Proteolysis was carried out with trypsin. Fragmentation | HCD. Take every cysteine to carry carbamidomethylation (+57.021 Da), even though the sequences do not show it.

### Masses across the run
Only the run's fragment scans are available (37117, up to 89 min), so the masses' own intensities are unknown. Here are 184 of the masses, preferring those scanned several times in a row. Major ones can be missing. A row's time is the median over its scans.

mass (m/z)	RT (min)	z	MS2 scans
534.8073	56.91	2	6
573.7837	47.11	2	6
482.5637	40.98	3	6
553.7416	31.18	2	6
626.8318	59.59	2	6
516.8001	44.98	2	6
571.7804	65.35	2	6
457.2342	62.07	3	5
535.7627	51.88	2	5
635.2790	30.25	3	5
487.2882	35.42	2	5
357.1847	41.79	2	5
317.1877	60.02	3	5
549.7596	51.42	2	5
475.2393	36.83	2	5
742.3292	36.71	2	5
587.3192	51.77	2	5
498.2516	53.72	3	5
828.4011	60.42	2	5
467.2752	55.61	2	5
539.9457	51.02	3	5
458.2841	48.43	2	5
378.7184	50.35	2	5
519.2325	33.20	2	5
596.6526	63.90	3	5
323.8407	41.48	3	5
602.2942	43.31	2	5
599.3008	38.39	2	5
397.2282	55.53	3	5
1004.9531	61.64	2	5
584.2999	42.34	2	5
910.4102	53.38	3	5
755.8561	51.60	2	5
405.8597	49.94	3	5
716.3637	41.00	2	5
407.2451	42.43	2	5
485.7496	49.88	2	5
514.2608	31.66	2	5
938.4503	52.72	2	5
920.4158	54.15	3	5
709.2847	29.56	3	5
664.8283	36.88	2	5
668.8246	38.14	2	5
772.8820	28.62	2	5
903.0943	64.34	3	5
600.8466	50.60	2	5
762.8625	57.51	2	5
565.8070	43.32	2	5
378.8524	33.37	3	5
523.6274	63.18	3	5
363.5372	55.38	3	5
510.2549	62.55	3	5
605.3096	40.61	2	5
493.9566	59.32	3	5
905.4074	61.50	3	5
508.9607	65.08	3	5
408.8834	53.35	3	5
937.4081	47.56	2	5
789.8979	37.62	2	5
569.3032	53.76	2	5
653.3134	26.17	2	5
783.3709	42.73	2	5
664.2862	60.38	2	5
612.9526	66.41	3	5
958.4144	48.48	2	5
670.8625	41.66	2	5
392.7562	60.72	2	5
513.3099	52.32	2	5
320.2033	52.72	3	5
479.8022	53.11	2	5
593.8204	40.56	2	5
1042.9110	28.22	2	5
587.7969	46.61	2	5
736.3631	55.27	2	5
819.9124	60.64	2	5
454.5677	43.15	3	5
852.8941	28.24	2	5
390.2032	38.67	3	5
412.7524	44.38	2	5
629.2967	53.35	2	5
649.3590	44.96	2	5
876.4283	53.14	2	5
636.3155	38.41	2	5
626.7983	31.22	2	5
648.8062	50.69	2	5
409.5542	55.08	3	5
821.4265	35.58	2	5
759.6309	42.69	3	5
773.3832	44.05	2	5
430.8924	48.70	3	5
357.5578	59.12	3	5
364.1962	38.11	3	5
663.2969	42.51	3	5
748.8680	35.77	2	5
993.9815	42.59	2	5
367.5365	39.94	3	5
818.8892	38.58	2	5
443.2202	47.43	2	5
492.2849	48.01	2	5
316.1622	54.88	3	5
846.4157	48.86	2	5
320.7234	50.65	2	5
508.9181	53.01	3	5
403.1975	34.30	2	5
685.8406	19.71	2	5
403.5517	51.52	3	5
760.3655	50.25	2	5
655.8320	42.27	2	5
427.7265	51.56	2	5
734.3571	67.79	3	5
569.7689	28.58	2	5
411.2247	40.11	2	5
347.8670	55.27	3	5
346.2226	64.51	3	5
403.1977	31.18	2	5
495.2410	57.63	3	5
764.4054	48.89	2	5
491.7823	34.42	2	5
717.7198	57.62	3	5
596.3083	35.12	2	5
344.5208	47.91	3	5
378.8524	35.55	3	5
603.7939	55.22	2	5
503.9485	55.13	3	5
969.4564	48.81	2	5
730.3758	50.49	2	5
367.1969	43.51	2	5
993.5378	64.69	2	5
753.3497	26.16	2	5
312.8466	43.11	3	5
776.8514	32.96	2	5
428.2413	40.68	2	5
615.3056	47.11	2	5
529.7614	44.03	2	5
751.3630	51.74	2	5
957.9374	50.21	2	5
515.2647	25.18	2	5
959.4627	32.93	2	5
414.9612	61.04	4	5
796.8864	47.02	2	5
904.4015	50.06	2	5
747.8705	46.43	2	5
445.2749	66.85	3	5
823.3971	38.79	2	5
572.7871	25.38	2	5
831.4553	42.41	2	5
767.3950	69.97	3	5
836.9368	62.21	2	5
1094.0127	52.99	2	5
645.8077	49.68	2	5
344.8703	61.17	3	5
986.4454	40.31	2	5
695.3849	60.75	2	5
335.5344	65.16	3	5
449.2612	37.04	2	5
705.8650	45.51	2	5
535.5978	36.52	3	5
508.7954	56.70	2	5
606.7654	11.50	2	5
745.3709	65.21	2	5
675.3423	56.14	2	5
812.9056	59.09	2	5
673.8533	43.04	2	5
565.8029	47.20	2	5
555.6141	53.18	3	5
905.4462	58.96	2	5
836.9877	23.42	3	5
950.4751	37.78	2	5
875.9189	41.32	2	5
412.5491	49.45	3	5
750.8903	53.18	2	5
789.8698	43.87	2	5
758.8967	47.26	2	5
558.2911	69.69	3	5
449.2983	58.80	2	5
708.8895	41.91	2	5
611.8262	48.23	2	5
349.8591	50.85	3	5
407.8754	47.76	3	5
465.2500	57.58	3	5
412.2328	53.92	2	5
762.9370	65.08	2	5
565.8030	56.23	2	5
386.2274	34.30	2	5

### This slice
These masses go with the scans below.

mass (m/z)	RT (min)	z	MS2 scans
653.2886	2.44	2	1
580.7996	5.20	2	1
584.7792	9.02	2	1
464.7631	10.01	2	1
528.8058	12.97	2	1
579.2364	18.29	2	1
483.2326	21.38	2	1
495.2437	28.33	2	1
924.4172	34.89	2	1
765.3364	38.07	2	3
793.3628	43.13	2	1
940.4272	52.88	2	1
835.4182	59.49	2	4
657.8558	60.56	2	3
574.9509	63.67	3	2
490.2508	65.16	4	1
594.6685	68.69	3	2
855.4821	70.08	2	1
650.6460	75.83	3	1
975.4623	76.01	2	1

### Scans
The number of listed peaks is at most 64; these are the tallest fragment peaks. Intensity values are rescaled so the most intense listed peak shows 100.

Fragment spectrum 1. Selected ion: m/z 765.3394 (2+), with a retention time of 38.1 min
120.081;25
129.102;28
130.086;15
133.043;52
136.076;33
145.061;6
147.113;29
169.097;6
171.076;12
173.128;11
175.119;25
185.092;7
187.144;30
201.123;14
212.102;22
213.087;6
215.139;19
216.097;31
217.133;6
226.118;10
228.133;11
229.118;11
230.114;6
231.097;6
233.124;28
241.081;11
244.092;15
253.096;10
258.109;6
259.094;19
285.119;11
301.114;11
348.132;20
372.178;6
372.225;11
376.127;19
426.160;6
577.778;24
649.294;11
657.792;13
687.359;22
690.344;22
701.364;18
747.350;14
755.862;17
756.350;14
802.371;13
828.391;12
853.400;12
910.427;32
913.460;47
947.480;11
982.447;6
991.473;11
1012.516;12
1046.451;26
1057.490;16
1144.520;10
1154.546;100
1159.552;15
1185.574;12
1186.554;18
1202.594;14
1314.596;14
Suggested sequence: SGACPFGYGEQAASK
Conf.: firm, 99%
Marked peaks:
m/z 147.113: y(1)
m/z 690.344: y(7)
m/z 853.400: y(8)
m/z 910.427: y(9)
m/z 1057.490: y(10)
m/z 1154.546: y(11)
m/z 577.778: y(11)++
m/z 657.792: y(12)++
m/z 145.061: b(2)
m/z 216.097: b(3)
m/z 376.127: b(4)
m/z 129.102: y(1)-H2O
m/z 130.086: y(1)-NH3
m/z 348.132: a(4)
m/z 212.102: int AAS-H2O
m/z 230.114: int AAS
m/z 120.081: imm(F)
m/z 133.043: imm(C(cam))
m/z 136.076: imm(Y)

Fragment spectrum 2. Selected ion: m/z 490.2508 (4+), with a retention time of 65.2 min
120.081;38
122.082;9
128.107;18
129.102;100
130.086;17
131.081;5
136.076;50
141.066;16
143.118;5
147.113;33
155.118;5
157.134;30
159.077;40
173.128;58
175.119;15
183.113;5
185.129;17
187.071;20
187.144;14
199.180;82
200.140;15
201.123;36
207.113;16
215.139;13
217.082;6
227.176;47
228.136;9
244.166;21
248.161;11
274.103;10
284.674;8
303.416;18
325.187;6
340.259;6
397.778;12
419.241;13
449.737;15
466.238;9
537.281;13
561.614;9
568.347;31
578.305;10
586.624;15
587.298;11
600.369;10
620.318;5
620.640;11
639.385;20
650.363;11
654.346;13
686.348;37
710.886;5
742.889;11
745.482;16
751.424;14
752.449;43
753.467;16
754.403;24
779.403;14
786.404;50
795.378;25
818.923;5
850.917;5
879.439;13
Suggested sequence: no reliable match

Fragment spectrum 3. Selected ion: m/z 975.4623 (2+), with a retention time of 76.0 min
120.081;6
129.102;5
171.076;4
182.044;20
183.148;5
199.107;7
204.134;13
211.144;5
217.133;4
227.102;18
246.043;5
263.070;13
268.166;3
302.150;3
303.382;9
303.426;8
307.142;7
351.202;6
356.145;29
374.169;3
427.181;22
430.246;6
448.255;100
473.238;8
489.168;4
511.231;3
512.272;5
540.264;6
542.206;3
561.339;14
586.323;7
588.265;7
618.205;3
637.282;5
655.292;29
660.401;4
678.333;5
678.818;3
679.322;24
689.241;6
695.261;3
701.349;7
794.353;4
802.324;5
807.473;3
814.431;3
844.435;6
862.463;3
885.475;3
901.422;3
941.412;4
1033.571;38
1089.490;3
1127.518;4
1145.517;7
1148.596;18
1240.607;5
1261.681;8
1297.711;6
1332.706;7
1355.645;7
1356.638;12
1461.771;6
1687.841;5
Suggested sequence: DM(ox)PEEALDPEFVIPFGK
Conf.: firm, 99%
Marked peaks:
m/z 204.134: y(2)
m/z 351.202: y(3)
m/z 448.255: y(4)
m/z 561.339: y(5)
m/z 660.401: y(6)
m/z 807.473: y(7)
m/z 1033.571: y(9)
m/z 1148.596: y(10)
m/z 1261.681: y(11)
m/z 1332.706: y(12)
m/z 1461.771: y(13)
m/z 1687.841: y(15)
m/z 844.435: y(15)++
m/z 263.070: b(2)
m/z 489.168: b(4)
m/z 618.205: b(5)
m/z 689.241: b(6)
m/z 802.324: b(7)
m/z 129.102: y(1)-H2O
m/z 430.246: y(4)-H2O
m/z 183.148: int IP-CO
m/z 199.107: int PE-CO
m/z 211.144: int IP
m/z 227.102: int PE
m/z 302.150: int PFG
m/z 356.145: int PEE
m/z 374.169: int PEF
m/z 427.181: int PEEA
m/z 473.238: int PEFV
m/z 540.264: int PEEAL
m/z 586.323: int PEFVI
m/z 655.292: int PEEALD
m/z 120.081: imm(F)

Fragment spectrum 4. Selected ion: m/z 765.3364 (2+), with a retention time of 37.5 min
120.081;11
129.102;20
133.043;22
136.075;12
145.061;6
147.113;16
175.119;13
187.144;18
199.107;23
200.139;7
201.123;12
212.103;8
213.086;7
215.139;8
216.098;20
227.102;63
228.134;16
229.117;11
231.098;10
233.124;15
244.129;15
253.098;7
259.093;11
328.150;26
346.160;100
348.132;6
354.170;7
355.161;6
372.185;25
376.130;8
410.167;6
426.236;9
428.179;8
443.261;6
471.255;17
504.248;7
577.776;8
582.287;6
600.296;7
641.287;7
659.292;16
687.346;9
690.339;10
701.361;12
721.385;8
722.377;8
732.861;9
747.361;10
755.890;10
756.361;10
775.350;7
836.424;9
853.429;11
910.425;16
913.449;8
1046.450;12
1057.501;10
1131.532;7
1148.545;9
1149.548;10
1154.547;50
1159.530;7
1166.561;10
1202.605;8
The same precursor as scan 1. Recurring here: scan 1's b(3), b(4), y(1), y(7), y(9), y(10), y(11) and y(11)++.
Suggested sequence: SGACPFGYGEQAASK
Conf.: firm, 99%
Marked peaks:
m/z 147.113: y(1)
m/z 690.339: y(7)
m/z 910.425: y(9)
m/z 1057.501: y(10)
m/z 1154.547: y(11)
m/z 577.776: y(11)++
m/z 145.061: b(2)
m/z 216.098: b(3)
m/z 376.130: b(4)
m/z 129.102: y(1)-H2O
m/z 348.132: a(4)
m/z 120.081: imm(F)
m/z 133.043: imm(C(cam))
m/z 136.075: imm(Y)

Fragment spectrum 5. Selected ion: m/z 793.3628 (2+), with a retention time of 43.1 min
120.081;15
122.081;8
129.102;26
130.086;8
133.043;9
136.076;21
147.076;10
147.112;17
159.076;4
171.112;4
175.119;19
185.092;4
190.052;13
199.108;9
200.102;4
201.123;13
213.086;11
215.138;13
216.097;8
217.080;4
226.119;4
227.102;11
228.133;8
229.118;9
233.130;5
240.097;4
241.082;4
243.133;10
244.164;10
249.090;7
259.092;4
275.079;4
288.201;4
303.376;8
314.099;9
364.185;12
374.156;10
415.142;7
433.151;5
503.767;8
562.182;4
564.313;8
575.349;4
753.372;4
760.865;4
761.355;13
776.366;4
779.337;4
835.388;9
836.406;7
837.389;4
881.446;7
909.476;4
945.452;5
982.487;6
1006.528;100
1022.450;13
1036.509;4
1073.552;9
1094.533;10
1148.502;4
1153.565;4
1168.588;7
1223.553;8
Suggested sequence: DSETM(ox)PGNYSLSIR
Conf.: good, 90%
Marked peaks:
m/z 175.119: y(1)
m/z 288.201: y(2)
m/z 575.349: y(5)
m/z 909.476: y(8)
m/z 1006.528: y(9)
m/z 503.767: y(9)++
m/z 1153.565: y(10)
m/z 433.151: b(4)
m/z 314.099: b(3)-H2O
m/z 415.142: b(4)-H2O
m/z 562.182: b(5)-H2O
m/z 761.355: p-CH4SO++
m/z 364.185: int YSL
m/z 136.076: imm(Y)

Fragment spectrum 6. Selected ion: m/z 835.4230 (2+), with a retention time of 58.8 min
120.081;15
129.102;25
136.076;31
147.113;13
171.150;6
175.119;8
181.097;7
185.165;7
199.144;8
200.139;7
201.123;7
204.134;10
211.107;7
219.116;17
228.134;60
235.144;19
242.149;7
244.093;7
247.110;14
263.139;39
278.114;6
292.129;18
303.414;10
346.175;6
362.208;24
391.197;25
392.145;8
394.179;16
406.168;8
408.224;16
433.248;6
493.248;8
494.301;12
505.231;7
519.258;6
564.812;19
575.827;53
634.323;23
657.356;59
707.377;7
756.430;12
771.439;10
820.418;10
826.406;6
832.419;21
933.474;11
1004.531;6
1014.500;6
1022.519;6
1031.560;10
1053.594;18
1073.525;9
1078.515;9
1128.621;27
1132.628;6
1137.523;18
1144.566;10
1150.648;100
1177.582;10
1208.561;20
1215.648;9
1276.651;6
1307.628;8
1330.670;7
Suggested sequence: YVVVAGM(ox)TPTPFGEGK picked at isotope +1
Conf.: good, 90%
Marked peaks:
m/z 147.113: y(1)
m/z 204.134: y(2)
m/z 634.323: y(6)
m/z 832.419: y(8)
m/z 933.474: y(9)
m/z 1137.523: y(11)
m/z 1208.561: y(12)
m/z 1307.628: y(13)
m/z 263.139: b(2)
m/z 362.208: b(3)
m/z 129.102: y(1)-H2O
m/z 519.258: y(5)-H2O
m/z 1073.525: y(11)-CH4SO
m/z 1144.566: y(12)-CH4SO
m/z 1215.648: b(12)-CH4SO
m/z 235.144: a(2)
m/z 826.406: p-NH3++
m/z 228.134: int VAG
m/z 244.093: int GEG
m/z 346.175: int TPF
m/z 120.081: imm(F)
m/z 136.076: imm(Y)

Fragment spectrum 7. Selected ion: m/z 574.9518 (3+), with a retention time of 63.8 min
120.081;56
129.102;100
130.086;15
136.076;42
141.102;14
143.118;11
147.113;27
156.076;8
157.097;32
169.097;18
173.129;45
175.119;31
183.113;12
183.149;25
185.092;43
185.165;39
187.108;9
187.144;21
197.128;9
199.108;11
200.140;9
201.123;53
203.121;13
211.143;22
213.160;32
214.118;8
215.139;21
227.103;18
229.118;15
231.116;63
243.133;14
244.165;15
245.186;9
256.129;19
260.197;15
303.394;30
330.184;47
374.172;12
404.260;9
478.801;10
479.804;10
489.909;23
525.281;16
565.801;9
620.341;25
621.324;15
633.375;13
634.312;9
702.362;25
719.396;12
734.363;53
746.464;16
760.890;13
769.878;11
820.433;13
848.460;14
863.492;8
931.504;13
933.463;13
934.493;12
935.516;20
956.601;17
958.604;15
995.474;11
Suggested sequence: SPAPEFVM(ox)EVTDKTR
Conf.: firm, 99%
Marked peaks:
m/z 175.119: y(1)
m/z 404.260: y(3)
m/z 620.341: y(5)
m/z 719.396: y(6)
m/z 848.460: y(7)
m/z 995.474: y(8)
m/z 621.324: y(10)++
m/z 734.363: y(12)++
m/z 489.909: y(12)+++
m/z 769.878: y(13)++
m/z 185.092: b(2)
m/z 256.129: b(3)
m/z 702.362: y(12)-CH4SO++
m/z 760.890: y(13)-H2O++
m/z 157.097: a(2)
m/z 374.172: int PEF
m/z 120.081: imm(F)

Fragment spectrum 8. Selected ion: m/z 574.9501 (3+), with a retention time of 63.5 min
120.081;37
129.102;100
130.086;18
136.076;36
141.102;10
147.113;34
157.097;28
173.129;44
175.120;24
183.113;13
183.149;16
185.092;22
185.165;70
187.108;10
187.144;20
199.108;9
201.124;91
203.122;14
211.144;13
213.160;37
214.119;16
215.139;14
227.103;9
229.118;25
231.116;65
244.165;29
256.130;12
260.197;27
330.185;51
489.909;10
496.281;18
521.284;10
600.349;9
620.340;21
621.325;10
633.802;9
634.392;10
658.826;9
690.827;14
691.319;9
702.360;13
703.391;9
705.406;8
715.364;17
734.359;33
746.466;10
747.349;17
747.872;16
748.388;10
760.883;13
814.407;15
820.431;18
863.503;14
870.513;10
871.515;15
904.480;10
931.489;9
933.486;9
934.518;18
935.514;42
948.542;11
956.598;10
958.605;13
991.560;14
The same precursor as scan 7 and at about the same time. Shared peaks include that scan's b(2), b(3), y(1), y(5), y(10)++, y(12)++ and y(12)+++.
Suggested sequence: SPAPEFVM(ox)EVTDKTR
Conf.: good, 90%
Marked peaks:
m/z 175.120: y(1)
m/z 620.340: y(5)
m/z 621.325: y(10)++
m/z 734.359: y(12)++
m/z 489.909: y(12)+++
m/z 185.092: b(2)
m/z 256.130: b(3)
m/z 931.489: y(8)-CH4SO
m/z 702.360: y(12)-CH4SO++
m/z 760.883: y(13)-H2O++
m/z 157.097: a(2)
m/z 120.081: imm(F)

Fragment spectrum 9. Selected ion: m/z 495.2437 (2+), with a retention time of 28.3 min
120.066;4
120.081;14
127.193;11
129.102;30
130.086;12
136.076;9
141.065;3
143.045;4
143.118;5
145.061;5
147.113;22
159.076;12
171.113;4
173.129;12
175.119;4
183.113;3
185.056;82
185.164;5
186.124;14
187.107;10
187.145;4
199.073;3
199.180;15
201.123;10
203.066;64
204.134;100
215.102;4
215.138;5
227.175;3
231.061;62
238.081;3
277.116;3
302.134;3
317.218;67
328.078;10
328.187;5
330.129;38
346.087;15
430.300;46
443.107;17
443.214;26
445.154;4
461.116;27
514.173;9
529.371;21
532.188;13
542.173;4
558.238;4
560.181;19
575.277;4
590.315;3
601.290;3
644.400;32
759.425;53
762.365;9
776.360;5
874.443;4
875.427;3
Suggested sequence: DDDDVIIGK
Conf.: firm, 99%
Marked peaks:
m/z 147.113: y(1)
m/z 204.134: y(2)
m/z 317.218: y(3)
m/z 430.300: y(4)
m/z 529.371: y(5)
m/z 644.400: y(6)
m/z 759.425: y(7)
m/z 874.443: y(8)
m/z 231.061: b(2)
m/z 346.087: b(3)
m/z 461.116: b(4)
m/z 560.181: b(5)
m/z 129.102: y(1)-H2O
m/z 130.086: y(1)-NH3
m/z 186.124: y(2)-H2O
m/z 187.107: y(2)-NH3
m/z 328.078: b(3)-H2O
m/z 443.107: b(4)-H2O
m/z 542.173: b(5)-H2O
m/z 203.066: a(2)
m/z 532.188: a(5)
m/z 143.118: int IG-CO
m/z 171.113: int IG
m/z 199.180: int II-CO
m/z 215.102: int DV
m/z 227.175: int II
m/z 328.187: int DVI
m/z 330.129: int DDV
m/z 443.214: int DDVI
m/z 445.154: int DDDV

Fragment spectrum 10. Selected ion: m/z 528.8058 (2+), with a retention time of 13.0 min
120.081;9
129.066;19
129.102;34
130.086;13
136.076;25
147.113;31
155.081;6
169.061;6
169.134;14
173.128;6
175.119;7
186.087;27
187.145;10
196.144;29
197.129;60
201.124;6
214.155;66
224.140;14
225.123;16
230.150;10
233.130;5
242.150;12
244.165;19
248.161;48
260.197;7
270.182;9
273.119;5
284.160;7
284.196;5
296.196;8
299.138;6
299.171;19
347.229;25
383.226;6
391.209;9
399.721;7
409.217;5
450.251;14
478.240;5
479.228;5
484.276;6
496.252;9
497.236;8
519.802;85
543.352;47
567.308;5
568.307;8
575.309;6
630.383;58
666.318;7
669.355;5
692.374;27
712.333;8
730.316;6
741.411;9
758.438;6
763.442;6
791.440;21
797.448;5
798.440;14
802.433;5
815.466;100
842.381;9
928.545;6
Suggested sequence: QIGQSPVVTK
Conf.: firm, 99%
Marked peaks:
m/z 147.113: y(1)
m/z 248.161: y(2)
m/z 347.229: y(3)
m/z 543.352: y(5)
m/z 630.383: y(6)
m/z 758.438: y(7)
m/z 815.466: y(8)
m/z 928.545: y(9)
m/z 242.150: b(2)
m/z 299.171: b(3)
m/z 129.102: y(1)-H2O
m/z 130.086: y(1)-NH3
m/z 230.150: y(2)-H2O
m/z 741.411: y(7)-NH3
m/z 797.448: y(8)-H2O
m/z 798.440: y(8)-NH3
m/z 399.721: y(8)-NH3++
m/z 224.140: b(2)-H2O
m/z 225.123: b(2)-NH3
m/z 409.217: b(4)-H2O
m/z 496.252: b(5)-H2O
m/z 497.236: b(5)-NH3
m/z 692.374: b(7)-H2O
m/z 791.440: b(8)-H2O
m/z 214.155: a(2)
m/z 519.802: p-H2O++
m/z 169.134: int PV-CO
m/z 173.128: int VT-CO
m/z 186.087: int GQ
m/z 197.129: int PV
m/z 201.124: int VT
m/z 273.119: int GQS
m/z 284.160: int SPV
m/z 296.196: int PVV
m/z 383.226: int SPVV

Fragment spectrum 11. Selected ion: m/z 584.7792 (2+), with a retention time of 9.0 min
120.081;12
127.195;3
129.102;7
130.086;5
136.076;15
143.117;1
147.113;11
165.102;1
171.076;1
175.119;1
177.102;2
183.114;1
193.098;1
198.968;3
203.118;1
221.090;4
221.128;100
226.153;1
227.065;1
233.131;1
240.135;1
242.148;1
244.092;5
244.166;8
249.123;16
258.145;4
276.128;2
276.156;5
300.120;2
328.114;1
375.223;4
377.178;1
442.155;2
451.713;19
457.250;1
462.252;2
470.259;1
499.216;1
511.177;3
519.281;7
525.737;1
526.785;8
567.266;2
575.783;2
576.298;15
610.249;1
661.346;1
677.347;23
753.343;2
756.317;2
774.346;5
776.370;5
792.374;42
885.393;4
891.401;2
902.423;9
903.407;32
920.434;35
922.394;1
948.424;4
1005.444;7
Suggested sequence: TFQDTGGSVEK
Conf.: firm, 99%
Marked peaks:
m/z 147.113: y(1)
m/z 276.156: y(2)
m/z 375.223: y(3)
m/z 462.252: y(4)
m/z 519.281: y(5)
m/z 576.298: y(6)
m/z 677.347: y(7)
m/z 792.374: y(8)
m/z 920.434: y(9)
m/z 249.123: b(2)
m/z 377.178: b(3)
m/z 129.102: y(1)-H2O
m/z 130.086: y(1)-NH3
m/z 258.145: y(2)-H2O
m/z 902.423: y(9)-H2O
m/z 903.407: y(9)-NH3
m/z 451.713: y(9)-H2O++
m/z 525.737: y(10)-NH3++
m/z 221.128: a(2)
m/z 244.092: int QD
m/z 120.081: imm(F)

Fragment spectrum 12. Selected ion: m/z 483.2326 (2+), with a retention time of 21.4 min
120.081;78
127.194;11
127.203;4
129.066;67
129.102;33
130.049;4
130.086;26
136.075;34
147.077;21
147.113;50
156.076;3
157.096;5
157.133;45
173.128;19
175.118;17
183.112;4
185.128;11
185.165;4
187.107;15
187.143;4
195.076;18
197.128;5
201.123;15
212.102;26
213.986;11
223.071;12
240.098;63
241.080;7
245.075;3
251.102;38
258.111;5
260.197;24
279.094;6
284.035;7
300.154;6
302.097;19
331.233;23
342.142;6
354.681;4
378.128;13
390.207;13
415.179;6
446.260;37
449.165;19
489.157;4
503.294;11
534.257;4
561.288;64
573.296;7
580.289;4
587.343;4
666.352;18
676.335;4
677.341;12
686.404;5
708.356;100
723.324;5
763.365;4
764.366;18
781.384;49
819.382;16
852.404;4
Suggested sequence: EQFDDALK
Conf.: good, 95%
Marked peaks:
m/z 147.113: y(1)
m/z 260.197: y(2)
m/z 331.233: y(3)
m/z 446.260: y(4)
m/z 561.288: y(5)
m/z 708.356: y(6)
m/z 354.681: y(6)++
m/z 258.111: b(2)
m/z 129.102: y(1)-H2O
m/z 130.086: y(1)-NH3
m/z 819.382: y(7)-NH3
m/z 240.098: b(2)-H2O
m/z 241.080: b(2)-NH3
m/z 157.133: int AL-CO
m/z 185.128: int AL
m/z 300.154: int DAL
m/z 302.097: int DDA
m/z 378.128: int FDD
m/z 415.179: int DDAL
m/z 449.165: int FDDA
m/z 120.081: imm(F)

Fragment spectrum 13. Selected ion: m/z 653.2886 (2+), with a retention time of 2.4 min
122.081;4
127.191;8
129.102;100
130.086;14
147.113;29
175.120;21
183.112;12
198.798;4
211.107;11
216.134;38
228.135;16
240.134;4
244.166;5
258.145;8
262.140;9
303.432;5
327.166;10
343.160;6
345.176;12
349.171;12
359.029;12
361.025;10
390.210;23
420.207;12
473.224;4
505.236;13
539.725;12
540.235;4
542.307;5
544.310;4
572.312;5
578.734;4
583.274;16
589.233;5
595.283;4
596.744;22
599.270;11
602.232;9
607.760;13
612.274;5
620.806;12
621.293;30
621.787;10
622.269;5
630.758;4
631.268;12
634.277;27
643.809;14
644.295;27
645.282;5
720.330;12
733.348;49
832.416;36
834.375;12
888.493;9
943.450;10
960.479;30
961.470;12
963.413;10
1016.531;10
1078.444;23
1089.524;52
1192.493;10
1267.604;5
Suggested sequence: LNDENHYASDK
Conf.: firm, 99%
Marked peaks:
m/z 147.113: y(1)
m/z 262.140: y(2)
m/z 349.171: y(3)
m/z 420.207: y(4)
m/z 583.274: y(5)
m/z 720.330: y(6)
m/z 834.375: y(7)
m/z 963.413: y(8)
m/z 1078.444: y(9)
m/z 539.725: y(9)++
m/z 1192.493: y(10)
m/z 596.744: y(10)++
m/z 228.135: b(2)
m/z 343.160: b(3)
m/z 129.102: y(1)-H2O
m/z 130.086: y(1)-NH3
m/z 211.107: b(2)-NH3

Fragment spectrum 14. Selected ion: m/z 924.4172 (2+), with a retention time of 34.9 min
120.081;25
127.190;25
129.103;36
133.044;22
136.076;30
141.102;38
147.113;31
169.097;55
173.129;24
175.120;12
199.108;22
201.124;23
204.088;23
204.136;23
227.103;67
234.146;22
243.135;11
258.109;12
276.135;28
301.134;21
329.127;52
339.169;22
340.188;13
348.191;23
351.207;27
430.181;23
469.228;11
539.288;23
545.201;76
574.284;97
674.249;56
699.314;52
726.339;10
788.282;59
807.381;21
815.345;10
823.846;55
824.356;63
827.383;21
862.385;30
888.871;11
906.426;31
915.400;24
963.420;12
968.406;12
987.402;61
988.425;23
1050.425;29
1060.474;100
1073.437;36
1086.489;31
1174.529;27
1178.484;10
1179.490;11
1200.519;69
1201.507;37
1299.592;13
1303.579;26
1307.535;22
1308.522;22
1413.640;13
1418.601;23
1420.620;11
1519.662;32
Suggested sequence: SIPEIEQNCSDPENSK picked at isotope +1
Conf.: firm, 99%
Marked peaks:
m/z 147.113: y(1)
m/z 234.146: y(2)
m/z 348.191: y(3)
m/z 574.284: y(5)
m/z 1050.425: y(9)
m/z 1178.484: y(10)
m/z 1307.535: y(11)
m/z 1420.620: y(12)
m/z 823.846: y(14)++
m/z 201.124: b(2)
m/z 129.103: y(1)-H2O
m/z 815.345: y(14)-NH3++
m/z 173.129: a(2)
m/z 915.400: p-NH3++
m/z 133.044: imm(C(cam))
m/z 1179.490: y(10) M+1

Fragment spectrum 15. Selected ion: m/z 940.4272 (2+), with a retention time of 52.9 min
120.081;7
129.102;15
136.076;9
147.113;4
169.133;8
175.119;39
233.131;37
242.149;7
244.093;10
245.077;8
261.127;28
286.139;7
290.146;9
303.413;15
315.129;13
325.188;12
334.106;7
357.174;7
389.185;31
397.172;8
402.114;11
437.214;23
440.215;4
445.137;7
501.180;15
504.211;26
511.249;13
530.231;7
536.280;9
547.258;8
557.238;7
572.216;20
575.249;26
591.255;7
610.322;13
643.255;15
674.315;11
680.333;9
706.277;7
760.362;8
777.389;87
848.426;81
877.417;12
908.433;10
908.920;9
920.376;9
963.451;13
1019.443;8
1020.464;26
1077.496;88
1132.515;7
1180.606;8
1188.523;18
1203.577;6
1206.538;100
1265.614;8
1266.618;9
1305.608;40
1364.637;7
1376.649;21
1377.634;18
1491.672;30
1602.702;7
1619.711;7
Suggested sequence: M(ox)LQDAVEGGDAPGSVFDR
Conf.: firm, 99%
Marked peaks:
m/z 175.119: y(1)
m/z 290.146: y(2)
m/z 437.214: y(3)
m/z 536.280: y(4)
m/z 680.333: y(6)
m/z 777.389: y(7)
m/z 848.426: y(8)
m/z 963.451: y(9)
m/z 1020.464: y(10)
m/z 1077.496: y(11)
m/z 1206.538: y(12)
m/z 1305.608: y(13)
m/z 1376.649: y(14)
m/z 1491.672: y(15)
m/z 261.127: b(2)
m/z 389.185: b(3)
m/z 504.211: b(4)
m/z 575.249: b(5)
m/z 674.315: b(6)
m/z 760.362: y(7)-NH3
m/z 1188.523: y(12)-H2O
m/z 1602.702: y(16)-NH3
m/z 325.188: b(3)-CH4SO
m/z 440.215: b(4)-CH4SO
m/z 511.249: b(5)-CH4SO
m/z 557.238: b(5)-H2O
m/z 610.322: b(6)-CH4SO
m/z 233.131: a(2)
m/z 547.258: a(5)
m/z 908.433: p-CH4SO++
m/z 242.149: int LQ
m/z 244.093: int QD
m/z 286.139: int DAV
m/z 315.129: int QDA
m/z 357.174: int LQD
m/z 120.081: imm(F)

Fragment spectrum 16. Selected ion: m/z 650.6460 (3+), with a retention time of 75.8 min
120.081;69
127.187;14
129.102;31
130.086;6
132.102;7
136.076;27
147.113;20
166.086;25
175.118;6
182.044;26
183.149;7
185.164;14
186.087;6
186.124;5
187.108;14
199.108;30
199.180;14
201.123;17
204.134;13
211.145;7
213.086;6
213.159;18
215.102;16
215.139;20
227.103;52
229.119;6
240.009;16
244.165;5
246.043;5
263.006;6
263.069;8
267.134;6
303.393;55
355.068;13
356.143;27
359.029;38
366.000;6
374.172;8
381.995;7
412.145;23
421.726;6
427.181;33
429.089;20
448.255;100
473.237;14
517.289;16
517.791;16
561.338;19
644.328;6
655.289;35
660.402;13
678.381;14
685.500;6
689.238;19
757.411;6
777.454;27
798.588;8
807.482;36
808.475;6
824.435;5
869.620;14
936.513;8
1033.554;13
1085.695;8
The same neutral mass as scan 3, in a different charge state and at about the same time. Shared peaks include that scan's b(2), b(6), y(2), y(4), y(5), y(6) and y(7).
Suggested sequence: DM(ox)PEEALDPEFVIPFGK
Conf.: firm, 99%
Marked peaks:
m/z 147.113: y(1)
m/z 204.134: y(2)
m/z 448.255: y(4)
m/z 561.338: y(5)
m/z 660.402: y(6)
m/z 807.482: y(7)
m/z 936.513: y(8)
m/z 517.289: y(9)++
m/z 263.069: b(2)
m/z 689.238: b(6)
m/z 129.102: y(1)-H2O
m/z 130.086: y(1)-NH3
m/z 186.124: y(2)-H2O
m/z 187.108: y(2)-NH3
m/z 356.143: int PEE
m/z 374.172: int PEF
m/z 427.181: int PEEA
m/z 473.237: int PEFV
m/z 655.289: int PEEALD
m/z 120.081: imm(F)
m/z 517.791: y(9)++ M+1

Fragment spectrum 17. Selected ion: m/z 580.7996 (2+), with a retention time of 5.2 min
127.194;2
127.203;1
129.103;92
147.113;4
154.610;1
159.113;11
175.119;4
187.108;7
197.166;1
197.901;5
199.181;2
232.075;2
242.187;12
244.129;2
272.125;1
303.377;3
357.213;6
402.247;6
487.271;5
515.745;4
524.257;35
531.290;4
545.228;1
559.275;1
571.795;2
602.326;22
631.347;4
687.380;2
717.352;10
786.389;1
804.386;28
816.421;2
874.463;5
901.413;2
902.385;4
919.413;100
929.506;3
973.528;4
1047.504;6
Suggested sequence: unassigned

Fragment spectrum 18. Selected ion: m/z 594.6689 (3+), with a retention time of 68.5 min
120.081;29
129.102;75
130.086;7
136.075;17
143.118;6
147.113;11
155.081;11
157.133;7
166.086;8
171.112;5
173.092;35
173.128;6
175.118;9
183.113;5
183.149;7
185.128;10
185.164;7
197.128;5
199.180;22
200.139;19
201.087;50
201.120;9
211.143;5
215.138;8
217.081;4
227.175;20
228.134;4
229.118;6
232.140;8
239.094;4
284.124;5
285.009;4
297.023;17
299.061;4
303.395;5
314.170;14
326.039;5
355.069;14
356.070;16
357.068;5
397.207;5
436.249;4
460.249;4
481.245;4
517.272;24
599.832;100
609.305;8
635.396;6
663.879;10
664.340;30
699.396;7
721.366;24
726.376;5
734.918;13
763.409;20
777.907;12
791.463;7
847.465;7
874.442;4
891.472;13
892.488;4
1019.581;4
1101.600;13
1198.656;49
Suggested sequence: AELAAKPPIQVFGVEGR
Conf.: firm, 99%
Marked peaks:
m/z 175.118: y(1)
m/z 232.140: y(2)
m/z 460.249: y(4)
m/z 517.272: y(5)
m/z 664.340: y(6)
m/z 763.409: y(7)
m/z 891.472: y(8)
m/z 1101.600: y(10)
m/z 1198.656: y(11)
m/z 599.832: y(11)++
m/z 663.879: y(12)++
m/z 699.396: y(13)++
m/z 734.918: y(14)++
m/z 791.463: y(15)++
m/z 201.087: b(2)
m/z 314.170: b(3)
m/z 1019.581: b(10)
m/z 874.442: y(8)-NH3
m/z 847.465: y(16)-NH3++
m/z 173.092: a(2)
m/z 157.133: int LA-CO
m/z 183.149: int PI-CO
m/z 185.128: int LA
m/z 200.139: int AK
m/z 211.143: int PI
m/z 228.134: int QV
m/z 229.118: int VE
m/z 120.081: imm(F)

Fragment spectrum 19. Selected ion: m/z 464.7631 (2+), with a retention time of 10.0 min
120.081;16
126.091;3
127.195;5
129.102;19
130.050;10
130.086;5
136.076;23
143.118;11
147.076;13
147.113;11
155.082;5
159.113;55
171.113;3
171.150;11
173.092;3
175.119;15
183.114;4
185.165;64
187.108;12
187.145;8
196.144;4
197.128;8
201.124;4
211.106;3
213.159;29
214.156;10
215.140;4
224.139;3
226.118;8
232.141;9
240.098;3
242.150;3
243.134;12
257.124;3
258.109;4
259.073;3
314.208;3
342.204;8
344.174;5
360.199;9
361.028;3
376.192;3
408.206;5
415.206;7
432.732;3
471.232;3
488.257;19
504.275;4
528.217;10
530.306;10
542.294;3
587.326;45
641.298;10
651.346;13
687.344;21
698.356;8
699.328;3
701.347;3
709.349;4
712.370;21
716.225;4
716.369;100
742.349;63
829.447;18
Suggested sequence: VLEVQQGR
Conf.: firm, 99%
Marked peaks:
m/z 175.119: y(1)
m/z 232.141: y(2)
m/z 360.199: y(3)
m/z 488.257: y(4)
m/z 587.326: y(5)
m/z 716.369: y(6)
m/z 829.447: y(7)
m/z 213.159: b(2)
m/z 342.204: b(3)
m/z 471.232: y(4)-NH3
m/z 698.356: y(6)-H2O
m/z 185.165: a(2)
m/z 314.208: a(3)
m/z 215.140: int LE-CO
m/z 243.134: int LE
m/z 257.124: int QQ

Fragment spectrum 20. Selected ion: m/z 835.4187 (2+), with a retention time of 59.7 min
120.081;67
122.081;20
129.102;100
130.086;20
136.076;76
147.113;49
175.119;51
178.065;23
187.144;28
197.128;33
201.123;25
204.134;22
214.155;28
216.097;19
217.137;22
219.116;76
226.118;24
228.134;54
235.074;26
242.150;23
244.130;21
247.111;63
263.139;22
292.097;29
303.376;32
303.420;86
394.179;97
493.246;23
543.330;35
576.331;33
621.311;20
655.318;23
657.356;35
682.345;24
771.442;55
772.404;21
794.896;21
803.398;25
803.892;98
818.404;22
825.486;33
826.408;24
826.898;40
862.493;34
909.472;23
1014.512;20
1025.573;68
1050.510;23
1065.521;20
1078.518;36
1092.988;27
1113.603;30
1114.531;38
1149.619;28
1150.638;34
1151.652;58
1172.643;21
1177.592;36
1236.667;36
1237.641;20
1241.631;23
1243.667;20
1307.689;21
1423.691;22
Suggested sequence: M(ox)VFVVNTELNM(ox)GVGK
Conf.: firm, 99%
Marked peaks:
m/z 147.113: y(1)
m/z 204.134: y(2)
m/z 1078.518: y(10)
m/z 1177.592: y(11)
m/z 247.111: b(2)
m/z 394.179: b(3)
m/z 493.246: b(4)
m/z 129.102: y(1)-H2O
m/z 130.086: y(1)-NH3
m/z 219.116: a(2)
m/z 826.408: p-H2O++
m/z 826.898: p-NH3++
m/z 120.081: imm(F)

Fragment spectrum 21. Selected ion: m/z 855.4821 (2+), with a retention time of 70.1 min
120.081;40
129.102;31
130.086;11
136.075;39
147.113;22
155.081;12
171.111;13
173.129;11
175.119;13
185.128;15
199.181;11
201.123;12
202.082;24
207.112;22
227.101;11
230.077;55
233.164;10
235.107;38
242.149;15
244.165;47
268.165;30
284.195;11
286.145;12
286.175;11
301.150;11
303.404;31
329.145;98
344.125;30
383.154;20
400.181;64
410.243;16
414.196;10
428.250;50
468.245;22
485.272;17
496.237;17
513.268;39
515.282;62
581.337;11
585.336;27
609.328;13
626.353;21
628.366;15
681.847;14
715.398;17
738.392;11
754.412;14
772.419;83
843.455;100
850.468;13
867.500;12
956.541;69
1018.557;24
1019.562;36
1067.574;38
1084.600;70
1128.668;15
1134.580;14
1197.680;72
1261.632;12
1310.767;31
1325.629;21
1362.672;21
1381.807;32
Suggested sequence: NDVALLQLAGSISPSPK
Conf.: good, 90%
Marked peaks:
m/z 147.113: y(1)
m/z 244.165: y(2)
m/z 428.250: y(4)
m/z 515.282: y(5)
m/z 628.366: y(6)
m/z 715.398: y(7)
m/z 772.419: y(8)
m/z 843.455: y(9)
m/z 956.541: y(10)
m/z 1084.600: y(11)
m/z 1197.680: y(12)
m/z 1310.767: y(13)
m/z 1381.807: y(14)
m/z 230.077: b(2)
m/z 329.145: b(3)
m/z 400.181: b(4)
m/z 513.268: b(5)
m/z 626.353: b(6)
m/z 754.412: b(7)
m/z 867.500: b(8)
m/z 129.102: y(1)-H2O
m/z 130.086: y(1)-NH3
m/z 410.243: y(4)-H2O
m/z 1067.574: y(11)-NH3
m/z 383.154: b(4)-NH3
m/z 496.237: b(5)-NH3
m/z 609.328: b(6)-NH3
m/z 850.468: b(8)-NH3
m/z 202.082: a(2)
m/z 301.150: a(3)
m/z 485.272: a(5)
m/z 171.111: int VA
m/z 173.129: int SI-CO
m/z 185.128: int AL
m/z 201.123: int SI
m/z 242.149: int LQ
m/z 284.195: int VAL

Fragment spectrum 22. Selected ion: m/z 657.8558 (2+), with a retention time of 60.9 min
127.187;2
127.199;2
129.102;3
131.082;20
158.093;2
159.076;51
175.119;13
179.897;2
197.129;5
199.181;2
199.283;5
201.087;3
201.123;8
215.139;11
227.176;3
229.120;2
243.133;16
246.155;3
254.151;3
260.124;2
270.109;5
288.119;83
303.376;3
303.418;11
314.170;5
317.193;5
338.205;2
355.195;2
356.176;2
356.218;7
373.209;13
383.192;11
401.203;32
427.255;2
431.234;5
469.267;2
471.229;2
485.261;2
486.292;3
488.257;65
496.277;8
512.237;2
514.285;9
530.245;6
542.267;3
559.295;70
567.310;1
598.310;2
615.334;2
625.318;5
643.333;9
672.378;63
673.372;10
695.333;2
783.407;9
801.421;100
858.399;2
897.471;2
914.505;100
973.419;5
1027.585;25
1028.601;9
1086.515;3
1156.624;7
Suggested sequence: SAEILELAGNAAR
Conf.: firm, 99%
Marked peaks:
m/z 175.119: y(1)
m/z 246.155: y(2)
m/z 317.193: y(3)
m/z 431.234: y(4)
m/z 488.257: y(5)
m/z 559.295: y(6)
m/z 672.378: y(7)
m/z 801.421: y(8)
m/z 914.505: y(9)
m/z 1027.585: y(10)
m/z 1156.624: y(11)
m/z 159.076: b(2)
m/z 288.119: b(3)
m/z 401.203: b(4)
m/z 514.285: b(5)
m/z 643.333: b(6)
m/z 158.093: y(1)-NH3
m/z 471.229: y(5)-NH3
m/z 542.267: y(6)-NH3
m/z 783.407: y(8)-H2O
m/z 897.471: y(9)-NH3
m/z 270.109: b(3)-H2O
m/z 383.192: b(4)-H2O
m/z 496.277: b(5)-H2O
m/z 625.318: b(6)-H2O
m/z 131.082: a(2)
m/z 260.124: a(3)
m/z 373.209: a(4)
m/z 486.292: a(5)
m/z 615.334: a(6)
m/z 199.181: int IL-CO
m/z 201.087: int AE
m/z 215.139: int EI-CO
m/z 227.176: int IL
m/z 243.133: int EI
m/z 314.170: int AEI
m/z 338.205: int EIL-H2O
m/z 356.218: int EIL
m/z 427.255: int AEIL
m/z 485.261: int EILE

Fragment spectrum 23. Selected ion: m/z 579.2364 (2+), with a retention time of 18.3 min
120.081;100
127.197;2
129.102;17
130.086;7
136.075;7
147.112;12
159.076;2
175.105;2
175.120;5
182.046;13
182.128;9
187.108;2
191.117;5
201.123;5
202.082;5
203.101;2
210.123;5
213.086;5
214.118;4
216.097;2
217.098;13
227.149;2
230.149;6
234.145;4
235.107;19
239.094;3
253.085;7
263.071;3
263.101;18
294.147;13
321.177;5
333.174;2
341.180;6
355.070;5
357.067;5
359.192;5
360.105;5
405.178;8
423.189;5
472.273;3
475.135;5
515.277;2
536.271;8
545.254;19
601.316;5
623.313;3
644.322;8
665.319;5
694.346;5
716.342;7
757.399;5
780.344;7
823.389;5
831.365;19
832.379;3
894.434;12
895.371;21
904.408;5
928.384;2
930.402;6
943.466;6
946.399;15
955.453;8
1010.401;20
Suggested sequence: FDDDEIEM(ox)K
Conf.: firm, 99%
Marked peaks:
m/z 147.112: y(1)
m/z 294.147: y(2)
m/z 423.189: y(3)
m/z 536.271: y(4)
m/z 665.319: y(5)
m/z 780.344: y(6)
m/z 895.371: y(7)
m/z 1010.401: y(8)
m/z 263.101: b(2)
m/z 129.102: y(1)-H2O
m/z 130.086: y(1)-NH3
m/z 230.149: y(2)-CH4SO
m/z 359.192: y(3)-CH4SO
m/z 405.178: y(3)-H2O
m/z 472.273: y(4)-CH4SO
m/z 601.316: y(5)-CH4SO
m/z 716.342: y(6)-CH4SO
m/z 831.365: y(7)-CH4SO
m/z 946.399: y(8)-CH4SO
m/z 235.107: a(2)
m/z 360.105: int DDE
m/z 120.081: imm(F)

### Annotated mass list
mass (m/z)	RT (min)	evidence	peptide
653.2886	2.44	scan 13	LNDENHYASDK
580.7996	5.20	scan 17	unknown
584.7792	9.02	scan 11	TFQDTGGSVEK
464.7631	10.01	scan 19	VLEVQQGR
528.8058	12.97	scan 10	QIGQSPVVTK
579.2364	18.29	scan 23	FDDDEIEM(ox)K
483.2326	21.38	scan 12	EQFDDALK
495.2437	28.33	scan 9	DDDDVIIGK
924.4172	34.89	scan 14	SIPEIEQNCSDPENSK picked at isotope +1
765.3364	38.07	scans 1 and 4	SGACPFGYGEQAASK
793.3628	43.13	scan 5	DSETM(ox)PGNYSLSIR
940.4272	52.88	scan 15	M(ox)LQDAVEGGDAPGSVFDR
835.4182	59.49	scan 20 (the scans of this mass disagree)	M(ox)VFVVNTELNM(ox)GVGK
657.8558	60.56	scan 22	SAEILELAGNAAR
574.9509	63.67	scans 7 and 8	SPAPEFVM(ox)EVTDKTR
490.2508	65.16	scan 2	unknown
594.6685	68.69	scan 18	AELAAKPPIQVFGVEGR
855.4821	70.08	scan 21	NDVALLQLAGSISPSPK
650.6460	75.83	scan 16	DM(ox)PEEALDPEFVIPFGK
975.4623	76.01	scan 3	DM(ox)PEEALDPEFVIPFGK